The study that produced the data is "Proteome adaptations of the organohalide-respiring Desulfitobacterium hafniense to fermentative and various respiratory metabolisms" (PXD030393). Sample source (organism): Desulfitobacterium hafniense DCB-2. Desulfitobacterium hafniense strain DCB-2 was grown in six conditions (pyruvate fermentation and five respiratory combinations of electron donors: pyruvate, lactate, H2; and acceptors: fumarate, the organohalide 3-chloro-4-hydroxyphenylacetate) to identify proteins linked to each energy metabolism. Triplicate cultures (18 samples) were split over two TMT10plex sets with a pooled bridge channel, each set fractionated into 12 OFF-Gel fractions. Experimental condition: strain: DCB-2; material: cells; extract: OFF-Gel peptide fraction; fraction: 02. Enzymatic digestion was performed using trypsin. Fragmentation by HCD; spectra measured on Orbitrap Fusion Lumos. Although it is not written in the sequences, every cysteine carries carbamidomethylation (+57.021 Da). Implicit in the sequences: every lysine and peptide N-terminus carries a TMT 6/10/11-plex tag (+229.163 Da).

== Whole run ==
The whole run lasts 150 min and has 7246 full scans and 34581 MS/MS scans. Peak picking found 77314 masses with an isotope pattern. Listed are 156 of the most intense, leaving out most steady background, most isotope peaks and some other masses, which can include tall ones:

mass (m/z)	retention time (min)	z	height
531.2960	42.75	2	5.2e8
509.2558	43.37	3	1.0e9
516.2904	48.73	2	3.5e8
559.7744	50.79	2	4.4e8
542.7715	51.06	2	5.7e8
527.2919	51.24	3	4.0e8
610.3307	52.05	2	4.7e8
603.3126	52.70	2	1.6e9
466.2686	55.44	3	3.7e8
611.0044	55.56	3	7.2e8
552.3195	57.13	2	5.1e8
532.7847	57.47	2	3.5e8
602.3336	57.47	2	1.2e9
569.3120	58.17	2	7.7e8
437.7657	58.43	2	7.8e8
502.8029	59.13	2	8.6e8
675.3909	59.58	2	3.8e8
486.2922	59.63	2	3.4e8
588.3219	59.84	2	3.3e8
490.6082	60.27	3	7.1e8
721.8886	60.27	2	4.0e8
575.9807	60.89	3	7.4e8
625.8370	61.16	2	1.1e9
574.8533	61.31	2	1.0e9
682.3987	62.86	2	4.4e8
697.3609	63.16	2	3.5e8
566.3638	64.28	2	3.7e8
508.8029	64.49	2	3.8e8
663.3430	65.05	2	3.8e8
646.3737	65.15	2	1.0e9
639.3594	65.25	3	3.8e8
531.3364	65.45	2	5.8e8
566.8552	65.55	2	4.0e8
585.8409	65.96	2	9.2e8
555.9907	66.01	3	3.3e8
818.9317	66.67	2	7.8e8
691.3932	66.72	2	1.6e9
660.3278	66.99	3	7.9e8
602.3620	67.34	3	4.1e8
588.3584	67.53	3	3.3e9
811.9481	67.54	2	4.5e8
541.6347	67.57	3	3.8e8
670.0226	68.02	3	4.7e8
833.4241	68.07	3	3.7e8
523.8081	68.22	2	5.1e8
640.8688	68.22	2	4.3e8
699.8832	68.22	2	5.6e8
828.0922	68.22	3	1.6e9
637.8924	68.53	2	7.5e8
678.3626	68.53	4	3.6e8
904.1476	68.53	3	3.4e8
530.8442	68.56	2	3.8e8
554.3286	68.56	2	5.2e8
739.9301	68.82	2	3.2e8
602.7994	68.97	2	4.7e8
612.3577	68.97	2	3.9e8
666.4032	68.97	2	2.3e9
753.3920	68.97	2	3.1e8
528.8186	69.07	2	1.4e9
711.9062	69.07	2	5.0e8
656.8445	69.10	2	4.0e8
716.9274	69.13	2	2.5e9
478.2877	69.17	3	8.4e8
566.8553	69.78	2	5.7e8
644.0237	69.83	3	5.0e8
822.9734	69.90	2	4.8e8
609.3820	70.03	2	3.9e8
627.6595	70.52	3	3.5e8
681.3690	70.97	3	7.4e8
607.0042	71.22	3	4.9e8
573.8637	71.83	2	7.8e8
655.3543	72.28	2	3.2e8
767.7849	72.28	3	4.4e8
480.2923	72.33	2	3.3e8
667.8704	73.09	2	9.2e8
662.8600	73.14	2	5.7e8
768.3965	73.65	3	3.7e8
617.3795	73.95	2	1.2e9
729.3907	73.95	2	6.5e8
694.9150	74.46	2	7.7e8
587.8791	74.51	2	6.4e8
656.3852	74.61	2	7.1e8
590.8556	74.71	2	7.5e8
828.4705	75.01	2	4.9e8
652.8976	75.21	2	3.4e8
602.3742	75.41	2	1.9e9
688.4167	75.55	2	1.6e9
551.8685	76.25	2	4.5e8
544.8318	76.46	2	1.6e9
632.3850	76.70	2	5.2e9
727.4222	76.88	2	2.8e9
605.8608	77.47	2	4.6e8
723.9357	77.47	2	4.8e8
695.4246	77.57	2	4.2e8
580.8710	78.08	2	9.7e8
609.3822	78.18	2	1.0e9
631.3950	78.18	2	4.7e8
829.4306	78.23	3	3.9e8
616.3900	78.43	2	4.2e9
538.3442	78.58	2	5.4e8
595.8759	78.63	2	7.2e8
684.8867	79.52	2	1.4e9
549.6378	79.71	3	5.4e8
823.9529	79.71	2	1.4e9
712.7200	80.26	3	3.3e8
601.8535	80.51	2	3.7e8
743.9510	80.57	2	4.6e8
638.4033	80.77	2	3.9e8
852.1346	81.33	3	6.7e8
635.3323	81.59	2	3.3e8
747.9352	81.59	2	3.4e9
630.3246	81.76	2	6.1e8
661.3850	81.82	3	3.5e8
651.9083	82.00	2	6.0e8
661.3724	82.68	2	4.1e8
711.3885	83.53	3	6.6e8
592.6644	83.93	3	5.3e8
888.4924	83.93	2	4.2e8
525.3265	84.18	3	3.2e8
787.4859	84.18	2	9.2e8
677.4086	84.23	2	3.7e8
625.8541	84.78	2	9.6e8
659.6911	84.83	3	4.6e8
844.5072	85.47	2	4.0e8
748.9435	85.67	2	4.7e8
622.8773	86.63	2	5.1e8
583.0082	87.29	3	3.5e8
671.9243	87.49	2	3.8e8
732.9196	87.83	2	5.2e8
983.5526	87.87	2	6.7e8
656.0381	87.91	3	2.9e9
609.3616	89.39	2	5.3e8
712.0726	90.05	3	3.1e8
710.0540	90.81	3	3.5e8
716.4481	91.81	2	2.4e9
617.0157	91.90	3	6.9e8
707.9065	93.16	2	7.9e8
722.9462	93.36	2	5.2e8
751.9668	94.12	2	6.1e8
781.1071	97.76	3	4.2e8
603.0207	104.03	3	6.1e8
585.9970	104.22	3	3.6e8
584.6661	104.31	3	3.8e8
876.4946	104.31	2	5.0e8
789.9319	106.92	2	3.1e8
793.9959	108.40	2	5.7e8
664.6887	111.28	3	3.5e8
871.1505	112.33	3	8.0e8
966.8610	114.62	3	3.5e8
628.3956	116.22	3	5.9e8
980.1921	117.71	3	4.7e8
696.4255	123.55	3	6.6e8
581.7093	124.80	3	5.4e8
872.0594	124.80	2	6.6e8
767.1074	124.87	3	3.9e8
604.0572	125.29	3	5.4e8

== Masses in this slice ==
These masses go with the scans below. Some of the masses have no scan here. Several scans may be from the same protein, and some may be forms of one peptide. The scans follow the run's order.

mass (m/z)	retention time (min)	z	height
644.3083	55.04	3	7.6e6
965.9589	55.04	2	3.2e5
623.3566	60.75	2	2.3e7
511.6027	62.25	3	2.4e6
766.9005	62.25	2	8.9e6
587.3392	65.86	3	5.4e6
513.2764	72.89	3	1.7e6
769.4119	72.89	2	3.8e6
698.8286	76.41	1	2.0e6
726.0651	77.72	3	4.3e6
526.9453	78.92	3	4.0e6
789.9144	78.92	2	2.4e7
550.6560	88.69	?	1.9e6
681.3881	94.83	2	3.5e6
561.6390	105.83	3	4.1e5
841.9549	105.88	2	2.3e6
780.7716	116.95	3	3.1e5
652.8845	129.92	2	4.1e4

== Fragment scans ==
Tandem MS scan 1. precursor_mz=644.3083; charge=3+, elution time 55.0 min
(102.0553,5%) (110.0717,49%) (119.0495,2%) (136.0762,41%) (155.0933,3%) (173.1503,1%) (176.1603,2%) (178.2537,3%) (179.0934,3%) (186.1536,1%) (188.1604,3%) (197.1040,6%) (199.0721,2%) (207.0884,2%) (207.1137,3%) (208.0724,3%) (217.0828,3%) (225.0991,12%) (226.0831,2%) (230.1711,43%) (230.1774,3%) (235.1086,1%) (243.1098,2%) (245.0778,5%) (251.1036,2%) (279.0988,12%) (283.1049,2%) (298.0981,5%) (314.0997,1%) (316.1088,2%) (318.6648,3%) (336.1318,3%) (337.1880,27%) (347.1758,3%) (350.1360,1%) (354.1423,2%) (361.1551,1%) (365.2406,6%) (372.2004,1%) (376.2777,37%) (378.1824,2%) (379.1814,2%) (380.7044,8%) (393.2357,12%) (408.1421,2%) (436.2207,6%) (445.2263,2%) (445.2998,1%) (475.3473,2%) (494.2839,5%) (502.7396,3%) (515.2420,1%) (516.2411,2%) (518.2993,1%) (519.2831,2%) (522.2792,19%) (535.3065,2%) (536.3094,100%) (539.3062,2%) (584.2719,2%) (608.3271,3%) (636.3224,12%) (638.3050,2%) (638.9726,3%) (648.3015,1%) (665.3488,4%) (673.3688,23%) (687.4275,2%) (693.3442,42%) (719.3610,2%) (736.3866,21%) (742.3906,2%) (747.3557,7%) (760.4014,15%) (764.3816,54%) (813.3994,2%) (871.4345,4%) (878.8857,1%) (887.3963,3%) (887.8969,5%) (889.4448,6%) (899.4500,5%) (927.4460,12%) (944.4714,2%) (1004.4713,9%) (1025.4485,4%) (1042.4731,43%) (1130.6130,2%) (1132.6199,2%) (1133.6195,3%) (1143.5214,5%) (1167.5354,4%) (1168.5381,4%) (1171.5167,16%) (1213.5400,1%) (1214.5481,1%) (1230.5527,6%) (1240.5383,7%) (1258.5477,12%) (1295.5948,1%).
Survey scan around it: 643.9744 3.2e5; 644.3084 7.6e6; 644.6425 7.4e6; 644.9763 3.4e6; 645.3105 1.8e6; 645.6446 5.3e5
What each peak is:
376.2777 → y1 +K
536.3094 → y2 +C
673.3688 → y3 +H
337.1880 → y3++
760.4014 → y4 +S
380.7044 → y4++
889.4448 → y5 +E
445.2263 → y5++
1004.4713 → y6 +D
502.7396 → y6++
1167.5354 → y7 +Y
584.2719 → y7++
1295.5948 → y9 +GA
648.3015 → y9++
393.2357 → b1 +Y
522.2792 → b2 +E
636.3224 → b3 +N
693.3442 → b4 +G
764.3816 → b5 +A
927.4460 → b6 +Y
1042.4731 → b7 +D
1171.5167 → b8 +E
1258.5477 → b9 +S
518.2993 → y2-H2O
519.2831 → y2-NH3
742.3906 → y4-H2O
871.4345 → y5-H2O
436.2207 → y5-H2O++
747.3557 → b5-NH3
1025.4485 → b7-NH3
1240.5383 → b9-H2O
365.2406 → a1
494.2839 → a2
608.3271 → a3
665.3488 → a4
736.3866 → a5
899.4500 → a6
1143.5214 → a8
1230.5527 → a9
638.3050 → parent-H2O+++
197.1040 → internal SH-CO
199.0721 → internal ES-H2O
207.0884 → internal SH-H2O
207.1137 → internal AY-CO
217.0828 → internal ES
225.0991 → internal SH
235.1086 → internal AY
243.1098 → internal NGA
245.0778 → internal DE
251.1036 → internal YD-CO
279.0988 → internal YD
298.0981 → internal HC
336.1318 → internal ESH-H2O
350.1360 → internal AYD
354.1423 → internal ESH
408.1421 → internal YDE
102.0553 → Imm-E
110.0717 → Imm-H
136.0762 → Imm-Y
230.1711 → whole tag
1168.5381 → y7 isotope
Best candidate: YENGAYDESHCK
Probability: 0.99

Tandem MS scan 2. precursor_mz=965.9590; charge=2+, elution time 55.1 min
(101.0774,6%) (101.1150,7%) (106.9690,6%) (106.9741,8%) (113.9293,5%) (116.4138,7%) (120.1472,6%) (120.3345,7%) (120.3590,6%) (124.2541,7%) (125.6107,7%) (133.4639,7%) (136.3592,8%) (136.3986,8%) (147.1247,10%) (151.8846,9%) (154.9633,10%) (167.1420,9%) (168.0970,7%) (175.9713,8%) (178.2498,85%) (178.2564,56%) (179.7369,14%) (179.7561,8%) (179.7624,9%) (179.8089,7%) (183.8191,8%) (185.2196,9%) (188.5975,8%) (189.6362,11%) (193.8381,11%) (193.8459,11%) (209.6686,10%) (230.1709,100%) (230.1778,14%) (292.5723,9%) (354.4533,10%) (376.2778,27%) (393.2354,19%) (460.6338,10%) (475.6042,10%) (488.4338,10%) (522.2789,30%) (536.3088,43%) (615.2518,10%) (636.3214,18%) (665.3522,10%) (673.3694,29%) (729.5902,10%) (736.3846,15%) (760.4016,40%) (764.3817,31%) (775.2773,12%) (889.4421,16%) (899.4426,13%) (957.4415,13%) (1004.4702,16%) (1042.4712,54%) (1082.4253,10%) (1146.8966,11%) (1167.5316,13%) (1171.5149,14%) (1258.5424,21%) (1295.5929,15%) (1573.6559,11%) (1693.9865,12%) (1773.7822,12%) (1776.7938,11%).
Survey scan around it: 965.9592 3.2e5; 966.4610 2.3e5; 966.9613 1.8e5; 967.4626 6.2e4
The same neutral mass as scan 1, in a different charge state and at about the same time. Shared peaks include scan 1's y1, y2, y3, y4, y5, y6, y7 and y9.
What each peak is:
376.2778 → y1 +K
536.3088 → y2 +C
673.3694 → y3 +H
760.4016 → y4 +S
889.4421 → y5 +E
1004.4702 → y6 +D
1167.5316 → y7 +Y
1295.5929 → y9 +GA
393.2354 → b1 +Y
522.2789 → b2 +E
636.3214 → b3 +N
764.3817 → b5 +GA
1042.4712 → b7 +YD
1171.5149 → b8 +E
1258.5424 → b9 +S
736.3846 → a5
957.4415 → parent-NH3++
230.1709 → whole tag
Best candidate: YENGAYDESHCK
Probability: 0.99

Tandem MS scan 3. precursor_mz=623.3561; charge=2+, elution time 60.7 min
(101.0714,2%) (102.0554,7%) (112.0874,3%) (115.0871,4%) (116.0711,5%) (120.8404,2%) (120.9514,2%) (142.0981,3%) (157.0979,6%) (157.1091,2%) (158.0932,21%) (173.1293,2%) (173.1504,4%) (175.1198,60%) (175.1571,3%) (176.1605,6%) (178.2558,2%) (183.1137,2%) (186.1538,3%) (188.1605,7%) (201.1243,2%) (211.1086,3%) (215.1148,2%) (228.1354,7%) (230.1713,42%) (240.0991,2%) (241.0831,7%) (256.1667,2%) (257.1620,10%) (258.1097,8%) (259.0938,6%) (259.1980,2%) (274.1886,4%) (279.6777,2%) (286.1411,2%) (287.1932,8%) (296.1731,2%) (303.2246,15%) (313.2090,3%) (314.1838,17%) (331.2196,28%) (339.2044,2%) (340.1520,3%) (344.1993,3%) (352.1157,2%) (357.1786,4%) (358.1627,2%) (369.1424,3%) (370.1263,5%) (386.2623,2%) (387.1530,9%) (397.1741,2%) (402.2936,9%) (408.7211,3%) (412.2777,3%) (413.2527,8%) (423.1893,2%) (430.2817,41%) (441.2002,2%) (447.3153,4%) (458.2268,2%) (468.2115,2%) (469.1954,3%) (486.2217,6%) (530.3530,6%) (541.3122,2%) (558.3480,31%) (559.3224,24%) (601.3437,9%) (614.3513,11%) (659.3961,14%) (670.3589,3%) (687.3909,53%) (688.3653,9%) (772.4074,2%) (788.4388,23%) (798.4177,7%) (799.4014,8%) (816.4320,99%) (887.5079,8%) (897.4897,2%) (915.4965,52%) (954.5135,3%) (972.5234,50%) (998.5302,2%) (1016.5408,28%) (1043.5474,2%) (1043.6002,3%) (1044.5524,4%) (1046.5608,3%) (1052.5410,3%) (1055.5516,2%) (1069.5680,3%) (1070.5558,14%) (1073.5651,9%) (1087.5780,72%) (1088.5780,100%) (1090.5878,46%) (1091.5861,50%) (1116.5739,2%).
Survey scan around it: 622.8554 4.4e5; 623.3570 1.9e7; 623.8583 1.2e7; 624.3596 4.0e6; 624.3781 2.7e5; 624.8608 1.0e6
What each peak is:
175.1198 → y1 +R
274.1886 → y2 +V
559.3224 → y5 +EVG
688.3653 → y6 +E
331.2196 → b1 +T
558.3480 → b3 +VQ
687.3909 → b4 +E
816.4320 → b5 +E
915.4965 → b6 +V
972.5234 → b7 +G
157.1091 → y1-H2O
158.0932 → y1-NH3
257.1620 → y2-NH3
314.1838 → y3-NH3
413.2527 → y4-NH3
412.2777 → b2-H2O
670.3589 → b4-NH3
798.4177 → b5-H2O
799.4014 → b5-NH3
897.4897 → b6-H2O
954.5135 → b7-H2O
303.2246 → a1
402.2936 → a2
530.3530 → a3
659.3961 → a4
788.4388 → a5
887.5079 → a6
614.3513 → parent-H2O++
157.0979 → internal VG
228.1354 → internal VQ
240.0991 → internal QE-H2O
241.0831 → internal EE-H2O
256.1667 → internal VGV
258.1097 → internal QE
259.0938 → internal EE
286.1411 → internal EVG
340.1520 → internal EEV-H2O
357.1786 → internal VQE
358.1627 → internal EEV
369.1424 → internal QEE-H2O
387.1530 → internal QEE
486.2217 → internal VQEE
101.0714 → Imm-Q
102.0554 → Imm-E
112.0874 → Imm-R-NH3
230.1713 → whole tag
Best candidate: TVQEEVGVR
Probability: 0.99

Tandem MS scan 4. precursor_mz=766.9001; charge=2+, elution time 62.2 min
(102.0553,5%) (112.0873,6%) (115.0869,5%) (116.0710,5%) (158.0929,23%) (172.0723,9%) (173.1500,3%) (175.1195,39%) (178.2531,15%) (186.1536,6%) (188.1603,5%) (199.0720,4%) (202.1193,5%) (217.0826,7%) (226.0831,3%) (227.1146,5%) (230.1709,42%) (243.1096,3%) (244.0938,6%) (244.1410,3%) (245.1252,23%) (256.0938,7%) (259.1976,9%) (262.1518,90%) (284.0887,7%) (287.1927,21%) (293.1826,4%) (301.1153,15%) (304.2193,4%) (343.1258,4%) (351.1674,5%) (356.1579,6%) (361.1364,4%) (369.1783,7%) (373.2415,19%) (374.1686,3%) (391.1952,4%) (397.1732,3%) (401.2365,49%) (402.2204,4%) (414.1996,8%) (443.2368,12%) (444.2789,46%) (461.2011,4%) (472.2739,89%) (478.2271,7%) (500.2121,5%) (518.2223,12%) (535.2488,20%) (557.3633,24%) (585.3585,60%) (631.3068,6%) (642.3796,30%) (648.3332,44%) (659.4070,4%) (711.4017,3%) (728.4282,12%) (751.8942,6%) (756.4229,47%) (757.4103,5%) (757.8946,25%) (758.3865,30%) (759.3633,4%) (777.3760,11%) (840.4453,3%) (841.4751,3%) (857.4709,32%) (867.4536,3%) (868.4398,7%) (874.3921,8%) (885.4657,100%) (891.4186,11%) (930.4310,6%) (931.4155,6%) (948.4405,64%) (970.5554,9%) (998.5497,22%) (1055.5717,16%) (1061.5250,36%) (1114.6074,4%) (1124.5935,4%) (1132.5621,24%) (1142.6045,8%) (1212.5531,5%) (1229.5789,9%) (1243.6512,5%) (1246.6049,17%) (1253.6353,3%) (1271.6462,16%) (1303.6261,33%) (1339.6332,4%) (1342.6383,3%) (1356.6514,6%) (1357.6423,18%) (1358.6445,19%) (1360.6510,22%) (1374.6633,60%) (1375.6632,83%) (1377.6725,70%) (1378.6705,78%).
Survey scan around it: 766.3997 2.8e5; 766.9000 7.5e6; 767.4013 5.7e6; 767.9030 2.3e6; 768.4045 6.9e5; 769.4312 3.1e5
What each peak is:
175.1195 → y1 +R
262.1518 → y2 +S
391.1952 → y3 +E
478.2271 → y4 +S
535.2488 → y5 +G
648.3332 → y6 +I
777.3760 → y7 +E
891.4186 → y8 +N
948.4405 → y9 +G
1061.5250 → y10 +I
1132.5621 → y11 +A
1246.6049 → y12 +N
287.1927 → b1 +G
401.2365 → b2 +N
472.2739 → b3 +A
585.3585 → b4 +I
642.3796 → b5 +G
756.4229 → b6 +N
885.4657 → b7 +E
998.5497 → b8 +I
1055.5717 → b9 +G
1142.6045 → b10 +S
1271.6462 → b11 +E
158.0929 → y1-NH3
244.1410 → y2-H2O
245.1252 → y2-NH3
374.1686 → y3-NH3
461.2011 → y4-NH3
518.2223 → y5-NH3
631.3068 → y6-NH3
759.3633 → y7-H2O
874.3921 → y8-NH3
930.4310 → y9-H2O
931.4155 → y9-NH3
1229.5789 → y12-NH3
867.4536 → b7-H2O
868.4398 → b7-NH3
1124.5935 → b10-H2O
1253.6353 → b11-H2O
259.1976 → a1
373.2415 → a2
444.2789 → a3
557.3633 → a4
728.4282 → a6
857.4709 → a7
970.5554 → a8
1114.6074 → a10
1243.6512 → a11
757.8946 → parent-H2O++
758.3865 → parent-NH3++
172.0723 → internal GN
199.0720 → internal SE-H2O
217.0826 → internal SE
226.0831 → internal NE-H2O
244.0938 → internal NE
301.1153 → internal GNE
361.1364 → internal GSES
414.1996 → internal IGNE
102.0553 → Imm-E
112.0873 → Imm-R-NH3
230.1709 → whole tag
Best candidate: GNAIGNEIGSESR
Probability: 0.99

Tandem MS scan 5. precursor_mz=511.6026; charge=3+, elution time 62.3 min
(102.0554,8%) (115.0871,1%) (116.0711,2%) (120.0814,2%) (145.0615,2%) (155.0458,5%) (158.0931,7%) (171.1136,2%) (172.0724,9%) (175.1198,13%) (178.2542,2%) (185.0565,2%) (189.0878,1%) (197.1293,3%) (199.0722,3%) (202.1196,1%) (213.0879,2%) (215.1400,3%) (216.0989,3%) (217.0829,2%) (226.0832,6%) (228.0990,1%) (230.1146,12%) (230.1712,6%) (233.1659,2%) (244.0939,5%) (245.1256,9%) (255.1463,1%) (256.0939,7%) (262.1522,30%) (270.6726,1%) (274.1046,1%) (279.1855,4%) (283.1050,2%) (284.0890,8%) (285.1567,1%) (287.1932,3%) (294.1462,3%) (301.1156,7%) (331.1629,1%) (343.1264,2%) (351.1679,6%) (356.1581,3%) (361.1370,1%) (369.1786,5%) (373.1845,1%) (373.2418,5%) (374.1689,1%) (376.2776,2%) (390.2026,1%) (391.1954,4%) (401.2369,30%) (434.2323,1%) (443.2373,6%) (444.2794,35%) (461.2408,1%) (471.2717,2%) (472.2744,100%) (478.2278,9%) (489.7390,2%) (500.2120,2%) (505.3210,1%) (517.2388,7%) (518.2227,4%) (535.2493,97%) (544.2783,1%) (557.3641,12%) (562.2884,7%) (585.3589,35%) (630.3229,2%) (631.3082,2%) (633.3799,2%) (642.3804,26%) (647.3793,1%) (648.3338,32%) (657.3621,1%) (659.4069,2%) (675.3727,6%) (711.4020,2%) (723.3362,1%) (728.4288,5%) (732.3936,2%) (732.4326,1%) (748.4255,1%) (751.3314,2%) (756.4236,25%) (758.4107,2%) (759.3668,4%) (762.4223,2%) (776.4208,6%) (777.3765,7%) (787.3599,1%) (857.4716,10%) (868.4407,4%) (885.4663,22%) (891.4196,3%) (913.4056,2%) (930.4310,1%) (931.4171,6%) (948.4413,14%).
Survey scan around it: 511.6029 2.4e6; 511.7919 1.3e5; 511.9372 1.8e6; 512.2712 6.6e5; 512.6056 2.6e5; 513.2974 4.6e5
Same neutral mass as scan 4, at another charge and at about the same time. Shared peaks include scan 4's y2, y3, y4, y5, y6, y7, y8 and y9.
What each peak is:
175.1198 → y1 +R
262.1522 → y2 +S
391.1954 → y3 +E
478.2278 → y4 +S
535.2493 → y5 +G
648.3338 → y6 +I
777.3765 → y7 +E
891.4196 → y8 +N
948.4413 → y9 +G
287.1932 → b1 +G
401.2369 → b2 +N
472.2744 → b3 +A
585.3589 → b4 +I
642.3804 → b5 +G
756.4236 → b6 +N
885.4663 → b7 +E
158.0931 → y1-NH3
245.1256 → y2-NH3
373.1845 → y3-H2O
374.1689 → y3-NH3
517.2388 → y5-H2O
518.2227 → y5-NH3
630.3229 → y6-H2O
631.3082 → y6-NH3
759.3668 → y7-H2O
930.4310 → y9-H2O
931.4171 → y9-NH3
868.4407 → b7-NH3
373.2418 → a2
444.2794 → a3
557.3641 → a4
728.4288 → a6
857.4716 → a7
145.0615 → internal GS
171.1136 → internal IG
172.0724 → internal GN
189.0878 → internal SE-CO
199.0722 → internal SE-H2O
216.0989 → internal NE-CO
217.0829 → internal SE
226.0832 → internal NE-H2O
244.0939 → internal NE
256.0939 → internal GSE-H2O
274.1046 → internal GSE
283.1050 → internal GNE-H2O
285.1567 → internal IGN
301.1156 → internal GNE
361.1370 → internal GSES
102.0554 → Imm-E
230.1712 → whole tag
Best candidate: GNAIGNEIGSESR
Probability: 0.99

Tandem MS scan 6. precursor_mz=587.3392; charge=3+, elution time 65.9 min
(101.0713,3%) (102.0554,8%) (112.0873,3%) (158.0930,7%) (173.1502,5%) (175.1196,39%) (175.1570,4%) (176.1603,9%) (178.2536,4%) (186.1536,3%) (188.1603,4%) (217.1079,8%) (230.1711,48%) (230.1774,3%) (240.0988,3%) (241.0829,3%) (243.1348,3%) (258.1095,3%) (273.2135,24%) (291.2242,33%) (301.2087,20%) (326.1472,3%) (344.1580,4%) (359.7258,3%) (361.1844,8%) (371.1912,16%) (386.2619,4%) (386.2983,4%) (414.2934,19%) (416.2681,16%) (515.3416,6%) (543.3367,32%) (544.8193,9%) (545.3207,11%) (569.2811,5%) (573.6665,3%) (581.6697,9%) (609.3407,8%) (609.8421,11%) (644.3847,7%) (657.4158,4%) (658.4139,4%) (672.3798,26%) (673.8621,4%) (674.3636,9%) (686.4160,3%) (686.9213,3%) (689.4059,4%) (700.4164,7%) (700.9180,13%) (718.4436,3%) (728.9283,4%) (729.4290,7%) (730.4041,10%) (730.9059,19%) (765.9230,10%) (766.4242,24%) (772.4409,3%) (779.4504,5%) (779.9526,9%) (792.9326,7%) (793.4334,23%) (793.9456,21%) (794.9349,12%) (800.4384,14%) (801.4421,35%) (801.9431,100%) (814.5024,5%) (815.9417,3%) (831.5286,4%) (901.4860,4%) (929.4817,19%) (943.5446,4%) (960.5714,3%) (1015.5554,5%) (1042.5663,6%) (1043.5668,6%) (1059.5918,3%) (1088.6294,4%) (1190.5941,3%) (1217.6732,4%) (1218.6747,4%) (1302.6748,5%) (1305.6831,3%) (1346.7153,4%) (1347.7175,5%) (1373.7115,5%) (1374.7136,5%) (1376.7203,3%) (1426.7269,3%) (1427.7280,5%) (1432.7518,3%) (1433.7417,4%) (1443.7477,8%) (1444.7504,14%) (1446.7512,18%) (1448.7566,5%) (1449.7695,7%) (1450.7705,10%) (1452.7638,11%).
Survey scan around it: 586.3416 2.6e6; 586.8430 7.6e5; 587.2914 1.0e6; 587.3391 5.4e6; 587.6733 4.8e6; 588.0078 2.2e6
What each peak is:
175.1196 → y1 +R
361.1844 → y3 +GE
718.4436 → y4 +K
359.7258 → y4++
831.5286 → y5 +L
416.2681 → y5++
960.5714 → y6 +E
1088.6294 → y7 +Q
544.8193 → y7++
1217.6732 → y8 +E
609.3407 → y8++
1346.7153 → y9 +E
673.8621 → y9++
730.4041 → y10++ +L
301.2087 → b1 +A
414.2934 → b2 +L
543.3367 → b3 +E
672.3798 → b4 +E
800.4384 → b5 +Q
929.4817 → b6 +E
1042.5663 → b7 +L
700.4164 → b8++ +K
728.9283 → b9++ +G
158.0930 → y1-NH3
344.1580 → y3-NH3
814.5024 → y5-NH3
943.5446 → y6-NH3
273.2135 → a1
386.2983 → a2
515.3416 → a3
644.3847 → a4
772.4409 → a5
901.4860 → a6
581.6697 → parent-NH3+++
371.1912 → internal QEL
657.4158 → internal ELKG
101.0713 → Imm-Q
102.0554 → Imm-E
112.0873 → Imm-R-NH3
230.1711 → whole tag
545.3207 → y7++ isotope
609.8421 → y8++ isotope
1043.5668 → b7 isotope
1218.6747 → y8 isotope
1347.7175 → y9 isotope
Best candidate: ALEEQELKGER
Probability: 0.99

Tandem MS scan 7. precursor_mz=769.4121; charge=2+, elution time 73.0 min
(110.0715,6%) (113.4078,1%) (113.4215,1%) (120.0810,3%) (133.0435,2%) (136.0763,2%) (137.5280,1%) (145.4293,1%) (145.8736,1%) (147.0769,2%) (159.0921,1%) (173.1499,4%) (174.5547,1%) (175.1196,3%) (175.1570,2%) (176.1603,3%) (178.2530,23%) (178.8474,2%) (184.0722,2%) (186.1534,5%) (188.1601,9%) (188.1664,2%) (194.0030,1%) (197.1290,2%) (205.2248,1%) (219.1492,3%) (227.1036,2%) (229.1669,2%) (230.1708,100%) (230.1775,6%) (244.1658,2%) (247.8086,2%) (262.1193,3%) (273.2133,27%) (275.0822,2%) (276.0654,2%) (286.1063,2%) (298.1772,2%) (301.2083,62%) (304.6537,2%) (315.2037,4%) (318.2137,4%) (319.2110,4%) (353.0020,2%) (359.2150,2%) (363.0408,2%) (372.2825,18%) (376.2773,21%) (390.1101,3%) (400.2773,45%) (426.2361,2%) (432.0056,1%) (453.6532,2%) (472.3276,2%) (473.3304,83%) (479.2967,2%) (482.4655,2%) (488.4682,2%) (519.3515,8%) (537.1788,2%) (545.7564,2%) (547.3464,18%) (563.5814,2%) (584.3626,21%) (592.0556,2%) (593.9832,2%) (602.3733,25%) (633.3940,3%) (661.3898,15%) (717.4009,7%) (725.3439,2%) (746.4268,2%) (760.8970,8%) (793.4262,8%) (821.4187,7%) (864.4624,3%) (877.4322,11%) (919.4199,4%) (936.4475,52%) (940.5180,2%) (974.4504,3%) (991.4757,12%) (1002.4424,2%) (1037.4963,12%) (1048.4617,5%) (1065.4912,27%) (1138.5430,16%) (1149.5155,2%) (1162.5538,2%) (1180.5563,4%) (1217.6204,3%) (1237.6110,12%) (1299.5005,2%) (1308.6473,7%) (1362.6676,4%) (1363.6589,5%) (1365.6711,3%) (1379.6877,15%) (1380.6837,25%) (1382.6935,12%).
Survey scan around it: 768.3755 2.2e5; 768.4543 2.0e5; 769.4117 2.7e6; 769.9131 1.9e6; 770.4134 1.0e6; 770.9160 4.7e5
What each peak is:
376.2773 → y1 +K
473.3304 → y2 +P
602.3733 → y3 +E
717.4009 → y4 +D
877.4322 → y5 +C
991.4757 → y6 +N
1138.5430 → y7 +F
1237.6110 → y8 +V
301.2083 → b1 +A
400.2773 → b2 +V
547.3464 → b3 +F
661.3898 → b4 +N
821.4187 → b5 +C
936.4475 → b6 +D
1065.4912 → b7 +E
1162.5538 → b8 +P
584.3626 → y3-H2O
974.4504 → y6-NH3
919.4199 → b6-NH3
1048.4617 → b7-NH3
273.2133 → a1
372.2825 → a2
519.3515 → a3
633.3940 → a4
793.4262 → a5
1037.4963 → a7
760.8970 → parent-NH3++
227.1036 → internal EP
262.1193 → internal FN
275.0822 → internal NC
276.0654 → internal CD
390.1101 → internal NCD
537.1788 → internal FNCD
120.0810 → Imm-F
133.0435 → Imm-C(cam)
230.1708 → whole tag
Best candidate: AVFNCDEPK
Probability: 0.99

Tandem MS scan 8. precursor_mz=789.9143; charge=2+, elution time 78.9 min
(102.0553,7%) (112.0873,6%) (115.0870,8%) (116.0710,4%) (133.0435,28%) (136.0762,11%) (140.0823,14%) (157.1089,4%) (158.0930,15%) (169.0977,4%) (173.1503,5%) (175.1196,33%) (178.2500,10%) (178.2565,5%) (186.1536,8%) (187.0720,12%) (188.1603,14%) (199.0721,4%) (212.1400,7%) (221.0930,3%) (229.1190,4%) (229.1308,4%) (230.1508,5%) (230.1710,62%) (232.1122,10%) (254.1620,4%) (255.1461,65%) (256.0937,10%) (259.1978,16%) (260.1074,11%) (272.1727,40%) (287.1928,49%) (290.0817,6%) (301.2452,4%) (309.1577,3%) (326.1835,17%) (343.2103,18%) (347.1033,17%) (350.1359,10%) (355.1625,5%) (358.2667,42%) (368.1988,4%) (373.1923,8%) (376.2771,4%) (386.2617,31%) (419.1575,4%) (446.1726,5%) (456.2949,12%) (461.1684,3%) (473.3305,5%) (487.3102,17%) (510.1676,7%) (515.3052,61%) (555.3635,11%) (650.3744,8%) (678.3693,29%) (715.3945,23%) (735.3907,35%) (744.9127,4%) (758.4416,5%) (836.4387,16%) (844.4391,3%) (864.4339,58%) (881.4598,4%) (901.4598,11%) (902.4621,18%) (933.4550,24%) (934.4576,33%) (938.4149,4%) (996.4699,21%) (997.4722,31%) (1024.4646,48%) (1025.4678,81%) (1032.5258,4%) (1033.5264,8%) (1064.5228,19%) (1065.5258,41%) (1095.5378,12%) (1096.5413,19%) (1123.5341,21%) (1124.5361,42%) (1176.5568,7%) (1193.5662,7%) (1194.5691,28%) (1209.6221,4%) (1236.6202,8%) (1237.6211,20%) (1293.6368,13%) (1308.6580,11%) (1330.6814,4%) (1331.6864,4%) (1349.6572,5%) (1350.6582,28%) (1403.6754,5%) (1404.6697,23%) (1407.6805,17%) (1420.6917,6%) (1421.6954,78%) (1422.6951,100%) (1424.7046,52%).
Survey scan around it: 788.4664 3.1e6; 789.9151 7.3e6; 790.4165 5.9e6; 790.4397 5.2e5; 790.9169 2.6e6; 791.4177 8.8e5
What each peak is:
175.1196 → y1 +R
272.1727 → y2 +P
343.2103 → y3 +A
456.2949 → y4 +L
555.3635 → y5 +V
715.3945 → y6 +C
844.4391 → y7 +E
901.4598 → y8 +G
1064.5228 → y9 +Y
1193.5662 → y10 +E
287.1928 → b1 +G
386.2617 → b2 +V
515.3052 → b3 +E
678.3693 → b4 +Y
735.3907 → b5 +G
864.4339 → b6 +E
1024.4646 → b7 +C
1123.5341 → b8 +V
1236.6202 → b9 +L
157.1089 → y1-H2O
158.0930 → y1-NH3
254.1620 → y2-H2O
255.1461 → y2-NH3
326.1835 → y3-NH3
259.1978 → a1
358.2667 → a2
487.3102 → a3
650.3744 → a4
836.4387 → a6
996.4699 → a7
1095.5378 → a8
347.1033 → internal GEC
350.1359 → internal EYG
373.1923 → internal CVL
446.1726 → internal GECV
510.1676 → internal YGEC
102.0553 → Imm-E
112.0873 → Imm-R-NH3
133.0435 → Imm-C(cam)
136.0762 → Imm-Y
230.1710 → whole tag
Best candidate: GVEYGECVLAPR
Probability: 0.99

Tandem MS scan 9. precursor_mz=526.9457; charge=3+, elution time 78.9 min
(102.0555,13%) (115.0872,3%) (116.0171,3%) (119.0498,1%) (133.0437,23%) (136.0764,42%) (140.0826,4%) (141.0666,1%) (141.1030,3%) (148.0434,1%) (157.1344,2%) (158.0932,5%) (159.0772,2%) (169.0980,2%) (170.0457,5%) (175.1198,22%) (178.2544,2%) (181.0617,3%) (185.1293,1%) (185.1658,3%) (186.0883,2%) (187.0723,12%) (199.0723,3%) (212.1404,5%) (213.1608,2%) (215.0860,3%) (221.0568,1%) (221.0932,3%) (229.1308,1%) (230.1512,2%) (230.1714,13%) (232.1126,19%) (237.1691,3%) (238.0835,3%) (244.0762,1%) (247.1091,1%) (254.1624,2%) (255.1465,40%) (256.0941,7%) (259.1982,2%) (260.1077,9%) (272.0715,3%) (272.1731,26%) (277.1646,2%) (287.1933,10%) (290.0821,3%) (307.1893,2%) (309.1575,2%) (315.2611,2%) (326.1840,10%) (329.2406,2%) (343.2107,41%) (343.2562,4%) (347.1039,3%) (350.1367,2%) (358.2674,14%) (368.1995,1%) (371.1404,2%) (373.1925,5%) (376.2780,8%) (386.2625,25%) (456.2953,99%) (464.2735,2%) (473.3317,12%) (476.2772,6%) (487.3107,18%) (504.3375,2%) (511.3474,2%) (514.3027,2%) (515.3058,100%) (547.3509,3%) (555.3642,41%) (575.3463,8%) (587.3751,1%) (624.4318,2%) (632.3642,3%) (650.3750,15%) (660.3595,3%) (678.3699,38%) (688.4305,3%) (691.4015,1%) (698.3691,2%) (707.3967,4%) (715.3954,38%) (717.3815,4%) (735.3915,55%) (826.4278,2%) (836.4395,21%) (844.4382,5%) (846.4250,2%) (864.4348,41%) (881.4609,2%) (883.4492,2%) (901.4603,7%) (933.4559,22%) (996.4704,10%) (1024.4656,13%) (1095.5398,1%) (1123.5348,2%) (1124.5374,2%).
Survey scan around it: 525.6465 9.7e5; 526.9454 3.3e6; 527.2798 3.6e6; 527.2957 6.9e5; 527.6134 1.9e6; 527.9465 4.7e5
The same neutral mass as scan 8, in a different charge state and at about the same time. Shared peaks include scan 8's y1, y2, y3, y4, y5, y6, y7 and y8.
What each peak is:
175.1198 → y1 +R
272.1731 → y2 +P
343.2107 → y3 +A
456.2953 → y4 +L
555.3642 → y5 +V
715.3954 → y6 +C
844.4382 → y7 +E
901.4603 → y8 +G
287.1933 → b1 +G
386.2625 → b2 +V
515.3058 → b3 +E
678.3699 → b4 +Y
735.3915 → b5 +G
864.4348 → b6 +E
1024.4656 → b7 +C
1123.5348 → b8 +V
158.0932 → y1-NH3
254.1624 → y2-H2O
255.1465 → y2-NH3
326.1840 → y3-NH3
698.3691 → y6-NH3
826.4278 → y7-H2O
883.4492 → y8-H2O
660.3595 → b4-H2O
717.3815 → b5-H2O
846.4250 → b6-H2O
259.1982 → a1
358.2674 → a2
487.3107 → a3
650.3750 → a4
707.3967 → a5
836.4395 → a6
996.4704 → a7
1095.5398 → a8
141.1030 → internal AP-CO
157.1344 → internal LA-CO
159.0772 → internal GE-CO
169.0980 → internal AP
185.1293 → internal LA
185.1658 → internal VL-CO
187.0723 → internal GE
213.1608 → internal VL
221.0932 → internal YG
232.1126 → internal CV-CO
260.1077 → internal CV
272.0715 → internal EC-H2O
290.0821 → internal EC
347.1039 → internal GEC
350.1367 → internal EYG
373.1925 → internal CVL
102.0555 → Imm-E
133.0437 → Imm-C(cam)
136.0764 → Imm-Y
230.1714 → whole tag
1124.5374 → b8 isotope
Best candidate: GVEYGECVLAPR
Probability: 0.99

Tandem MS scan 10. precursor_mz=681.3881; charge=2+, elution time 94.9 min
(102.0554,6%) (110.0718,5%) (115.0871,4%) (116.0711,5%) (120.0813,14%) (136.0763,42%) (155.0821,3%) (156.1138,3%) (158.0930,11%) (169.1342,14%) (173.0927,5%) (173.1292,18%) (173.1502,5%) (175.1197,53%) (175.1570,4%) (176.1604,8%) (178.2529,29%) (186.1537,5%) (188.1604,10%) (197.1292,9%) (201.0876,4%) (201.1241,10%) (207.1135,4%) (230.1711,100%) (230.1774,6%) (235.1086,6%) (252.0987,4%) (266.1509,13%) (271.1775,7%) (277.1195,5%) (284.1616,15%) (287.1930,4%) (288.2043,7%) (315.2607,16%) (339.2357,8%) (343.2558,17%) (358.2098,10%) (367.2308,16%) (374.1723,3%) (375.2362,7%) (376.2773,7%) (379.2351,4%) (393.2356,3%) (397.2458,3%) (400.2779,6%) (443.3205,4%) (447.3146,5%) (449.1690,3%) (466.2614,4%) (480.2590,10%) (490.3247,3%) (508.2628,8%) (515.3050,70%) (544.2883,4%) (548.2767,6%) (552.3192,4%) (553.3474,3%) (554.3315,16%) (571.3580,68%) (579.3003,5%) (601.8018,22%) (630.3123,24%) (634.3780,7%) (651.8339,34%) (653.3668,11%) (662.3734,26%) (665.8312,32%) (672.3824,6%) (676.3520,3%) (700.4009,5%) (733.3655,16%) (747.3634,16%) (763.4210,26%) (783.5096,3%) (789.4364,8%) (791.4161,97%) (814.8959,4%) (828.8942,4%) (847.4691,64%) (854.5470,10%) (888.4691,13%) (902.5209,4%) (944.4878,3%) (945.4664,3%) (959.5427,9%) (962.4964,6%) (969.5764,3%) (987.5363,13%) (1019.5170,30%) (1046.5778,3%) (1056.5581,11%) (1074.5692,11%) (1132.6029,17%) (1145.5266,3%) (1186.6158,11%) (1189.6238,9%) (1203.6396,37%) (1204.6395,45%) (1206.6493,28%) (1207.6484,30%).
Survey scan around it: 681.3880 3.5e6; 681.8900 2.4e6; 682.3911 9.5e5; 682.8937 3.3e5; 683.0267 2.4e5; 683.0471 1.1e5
What each peak is:
175.1197 → y1 +R
288.2043 → y2 +I
375.2362 → y3 +S
571.3580 → y5 +PV
700.4009 → y6 +E
847.4691 → y7 +F
962.4964 → y8 +D
1019.5170 → y9 +G
343.2558 → b1 +L
400.2779 → b2 +G
515.3050 → b3 +D
662.3734 → b4 +F
791.4161 → b5 +E
888.4691 → b6 +P
987.5363 → b7 +V
1074.5692 → b8 +S
158.0930 → y1-NH3
271.1775 → y2-NH3
358.2098 → y3-NH3
553.3474 → y5-H2O
554.3315 → y5-NH3
944.4878 → y8-H2O
945.4664 → y8-NH3
1056.5581 → b8-H2O
315.2607 → a1
634.3780 → a4
763.4210 → a5
959.5427 → a7
1046.5778 → a8
672.3824 → parent-H2O++
169.1342 → internal PV-CO
173.1292 → internal SI-CO
197.1292 → internal PV
201.1241 → internal SI
266.1509 → internal PVS-H2O
277.1195 → internal FE
284.1616 → internal PVS
374.1723 → internal FEP
397.2458 → internal PVSI
449.1690 → internal GDFE
102.0554 → Imm-E
120.0813 → Imm-F
230.1711 → whole tag
Best candidate: LGDFEPVSIR
Probability: 0.99

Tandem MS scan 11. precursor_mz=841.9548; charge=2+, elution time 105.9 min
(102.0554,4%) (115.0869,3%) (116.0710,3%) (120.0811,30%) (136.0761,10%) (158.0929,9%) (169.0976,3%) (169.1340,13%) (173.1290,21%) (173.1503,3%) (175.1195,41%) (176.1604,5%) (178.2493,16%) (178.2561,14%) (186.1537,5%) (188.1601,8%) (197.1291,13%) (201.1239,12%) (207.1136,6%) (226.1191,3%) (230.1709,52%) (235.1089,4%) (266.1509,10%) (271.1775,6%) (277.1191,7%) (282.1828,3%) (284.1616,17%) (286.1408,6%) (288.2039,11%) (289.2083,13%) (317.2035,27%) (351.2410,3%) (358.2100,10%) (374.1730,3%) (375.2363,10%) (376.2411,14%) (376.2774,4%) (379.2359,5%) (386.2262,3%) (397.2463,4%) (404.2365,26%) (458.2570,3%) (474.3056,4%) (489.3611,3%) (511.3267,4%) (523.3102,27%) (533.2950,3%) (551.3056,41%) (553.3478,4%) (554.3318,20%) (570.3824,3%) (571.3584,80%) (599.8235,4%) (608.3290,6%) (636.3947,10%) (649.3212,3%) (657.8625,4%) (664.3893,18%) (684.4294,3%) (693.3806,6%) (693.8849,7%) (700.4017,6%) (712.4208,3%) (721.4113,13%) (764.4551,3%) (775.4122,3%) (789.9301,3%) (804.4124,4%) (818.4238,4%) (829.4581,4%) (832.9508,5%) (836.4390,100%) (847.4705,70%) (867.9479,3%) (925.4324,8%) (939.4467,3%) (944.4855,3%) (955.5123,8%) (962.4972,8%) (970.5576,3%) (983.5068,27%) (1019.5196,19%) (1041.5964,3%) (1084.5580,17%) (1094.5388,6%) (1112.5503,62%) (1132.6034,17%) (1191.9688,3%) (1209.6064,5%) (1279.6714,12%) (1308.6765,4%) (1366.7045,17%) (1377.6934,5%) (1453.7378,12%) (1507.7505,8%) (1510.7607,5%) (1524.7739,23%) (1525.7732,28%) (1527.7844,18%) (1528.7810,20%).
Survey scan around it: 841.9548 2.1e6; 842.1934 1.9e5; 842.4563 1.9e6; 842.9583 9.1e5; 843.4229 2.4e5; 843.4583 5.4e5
Compared with scan 10, this peptide measures about 321.13 Da heavier. The peaks in common include that scan's y1, y2, y3, y5, y6, y7, y8 and y9. Shifted by that mass: that scan's b1 to 664.3893 (b4 here), b2 to 721.4113 (b5 here), b3 to 836.4390 (b6 here), b4 to 983.5068 (b7 here), b5 to 1112.5503 (b8 here).
What each peak is:
175.1195 → y1 +R
288.2039 → y2 +I
375.2363 → y3 +S
474.3056 → y4 +V
571.3584 → y5 +P
700.4017 → y6 +E
847.4705 → y7 +F
962.4972 → y8 +D
1019.5196 → y9 +G
1132.6034 → y10 +L
1279.6714 → y11 +F
1366.7045 → y12 +S
317.2035 → b1 +S
404.2365 → b2 +S
551.3056 → b3 +F
664.3893 → b4 +L
721.4113 → b5 +G
836.4390 → b6 +D
983.5068 → b7 +F
1112.5503 → b8 +E
1209.6064 → b9 +P
1308.6765 → b10 +V
158.0929 → y1-NH3
271.1775 → y2-NH3
358.2100 → y3-NH3
553.3478 → y5-H2O
554.3318 → y5-NH3
829.4581 → y7-H2O
944.4855 → y8-H2O
386.2262 → b2-H2O
533.2950 → b3-H2O
818.4238 → b6-H2O
1094.5388 → b8-H2O
1377.6934 → b11-H2O
289.2083 → a1
376.2411 → a2
523.3102 → a3
636.3947 → a4
955.5123 → a7
1084.5580 → a8
832.9508 → parent-H2O++
169.1340 → internal PV-CO
173.1290 → internal SI-CO
197.1291 → internal PV
201.1239 → internal SI
207.1136 → internal SF-CO
235.1089 → internal SF
266.1509 → internal PVS-H2O
277.1191 → internal FE
284.1616 → internal PVS
286.1408 → internal LGD
374.1730 → internal FEP
397.2463 → internal PVSI
102.0554 → Imm-E
120.0811 → Imm-F
230.1709 → whole tag
Best candidate: SSFLGDFEPVSIR
Probability: 0.99

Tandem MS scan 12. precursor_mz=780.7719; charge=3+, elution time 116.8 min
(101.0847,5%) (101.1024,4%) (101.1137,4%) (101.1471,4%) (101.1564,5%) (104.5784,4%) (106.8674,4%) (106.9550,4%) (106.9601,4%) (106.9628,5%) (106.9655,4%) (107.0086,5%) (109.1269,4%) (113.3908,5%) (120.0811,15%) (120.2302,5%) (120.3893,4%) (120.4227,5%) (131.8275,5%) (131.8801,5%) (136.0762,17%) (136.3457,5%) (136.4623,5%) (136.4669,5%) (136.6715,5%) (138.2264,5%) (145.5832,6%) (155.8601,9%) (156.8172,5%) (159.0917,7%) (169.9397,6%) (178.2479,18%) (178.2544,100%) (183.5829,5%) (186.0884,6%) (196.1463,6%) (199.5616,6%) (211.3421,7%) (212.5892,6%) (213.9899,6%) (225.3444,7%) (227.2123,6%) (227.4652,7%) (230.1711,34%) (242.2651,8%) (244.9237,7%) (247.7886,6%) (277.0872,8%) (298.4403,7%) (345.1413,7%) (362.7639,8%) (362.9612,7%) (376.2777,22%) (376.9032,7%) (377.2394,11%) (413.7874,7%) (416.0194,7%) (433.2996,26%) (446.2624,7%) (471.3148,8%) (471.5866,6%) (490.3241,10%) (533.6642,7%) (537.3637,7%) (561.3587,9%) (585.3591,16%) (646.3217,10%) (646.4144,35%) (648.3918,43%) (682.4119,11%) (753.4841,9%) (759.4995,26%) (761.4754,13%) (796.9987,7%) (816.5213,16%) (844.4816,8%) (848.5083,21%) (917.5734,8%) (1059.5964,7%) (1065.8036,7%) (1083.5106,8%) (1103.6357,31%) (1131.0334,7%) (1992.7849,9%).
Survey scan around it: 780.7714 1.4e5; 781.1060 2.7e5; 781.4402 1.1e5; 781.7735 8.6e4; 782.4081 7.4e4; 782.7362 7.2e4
What each peak is:
376.2777 → y1 +K
433.2996 → y2 +G
561.3587 → y3 +Q
648.3918 → y4 +S
761.4754 → y5 +L
848.5083 → y6 +S
377.2394 → b1 +F
490.3241 → b2 +L
646.4144 → b4 +GV
759.4995 → b5 +L
816.5213 → b6 +G
917.5734 → b7 +T
1103.6357 → b9 +AD
345.1413 → internal GTAD
120.0811 → Imm-F
230.1711 → whole tag
Best candidate: FLGVLGTADIM[+15.9949]ESLSQGK
Probability: 0.99

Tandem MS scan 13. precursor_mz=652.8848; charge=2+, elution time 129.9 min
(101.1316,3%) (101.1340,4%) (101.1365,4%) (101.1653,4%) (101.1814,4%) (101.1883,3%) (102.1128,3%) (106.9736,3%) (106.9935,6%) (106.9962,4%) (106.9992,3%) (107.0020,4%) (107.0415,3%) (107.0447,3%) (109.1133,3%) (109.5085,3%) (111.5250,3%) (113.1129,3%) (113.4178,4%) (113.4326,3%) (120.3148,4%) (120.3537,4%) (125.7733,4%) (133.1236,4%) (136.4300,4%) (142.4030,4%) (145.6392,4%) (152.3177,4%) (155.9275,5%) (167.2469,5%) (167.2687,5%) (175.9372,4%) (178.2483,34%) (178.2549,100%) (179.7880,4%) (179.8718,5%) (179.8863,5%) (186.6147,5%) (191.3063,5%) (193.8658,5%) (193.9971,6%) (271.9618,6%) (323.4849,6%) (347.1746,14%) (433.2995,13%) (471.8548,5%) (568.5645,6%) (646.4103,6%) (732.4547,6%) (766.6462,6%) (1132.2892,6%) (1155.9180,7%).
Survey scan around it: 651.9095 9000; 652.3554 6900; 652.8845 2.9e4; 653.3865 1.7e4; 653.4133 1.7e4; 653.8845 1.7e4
What each peak is: no ion series assigned
Best candidate: unassigned

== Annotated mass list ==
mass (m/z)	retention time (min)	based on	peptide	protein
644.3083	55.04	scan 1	YENGAYDESHCK	PSP1 domain protein (B8FY26)
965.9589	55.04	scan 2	YENGAYDESHCK	PSP1 domain protein (B8FY26)
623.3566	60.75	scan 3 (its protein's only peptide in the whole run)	TVQEEVGVR	Peptidase M42 family protein (B8FX71) (rests on one peptide)
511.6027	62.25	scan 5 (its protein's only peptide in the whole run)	GNAIGNEIGSESR	Putative cell wall binding repeat 2-containing protein (B8FS51) (rests on one peptide)
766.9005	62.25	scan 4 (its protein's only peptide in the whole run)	GNAIGNEIGSESR	Putative cell wall binding repeat 2-containing protein (B8FS51) (rests on one peptide)
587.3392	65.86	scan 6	ALEEQELKGER	PSP1 domain protein (B8FY26)
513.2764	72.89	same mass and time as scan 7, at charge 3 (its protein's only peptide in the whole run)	AVFNCDEPK	3-demethylubiquinone-9 3-methyltransferase (B8FPB4) (rests on one peptide)
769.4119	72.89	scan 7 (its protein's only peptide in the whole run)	AVFNCDEPK	3-demethylubiquinone-9 3-methyltransferase (B8FPB4) (rests on one peptide)
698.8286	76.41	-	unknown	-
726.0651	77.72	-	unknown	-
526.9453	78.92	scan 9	GVEYGECVLAPR	PSP1 domain protein (B8FY26)
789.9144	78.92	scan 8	GVEYGECVLAPR	PSP1 domain protein (B8FY26)
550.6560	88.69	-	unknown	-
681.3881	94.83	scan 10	LGDFEPVSIR	PSP1 domain protein (B8FY26)
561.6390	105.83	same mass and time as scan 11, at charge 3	SSFLGDFEPVSIR	PSP1 domain protein (B8FY26)
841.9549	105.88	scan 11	SSFLGDFEPVSIR	PSP1 domain protein (B8FY26)
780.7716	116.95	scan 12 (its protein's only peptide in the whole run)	FLGVLGTADIM[+15.9949]ESLSQGK	PAS modulated sigma54 specific transcriptional regulator, Fis family (B8FXH0) (rests on one peptide)
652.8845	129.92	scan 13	unknown	-

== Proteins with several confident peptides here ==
- Scans 1, 2, 6, 8, 9, 10 and 11: 5 peptides of PSP1 domain protein (Dhaf_0062, B8FY26). These scans cover residues 38-49, 168-180, 207-218 and 243-253 of its 282 residues.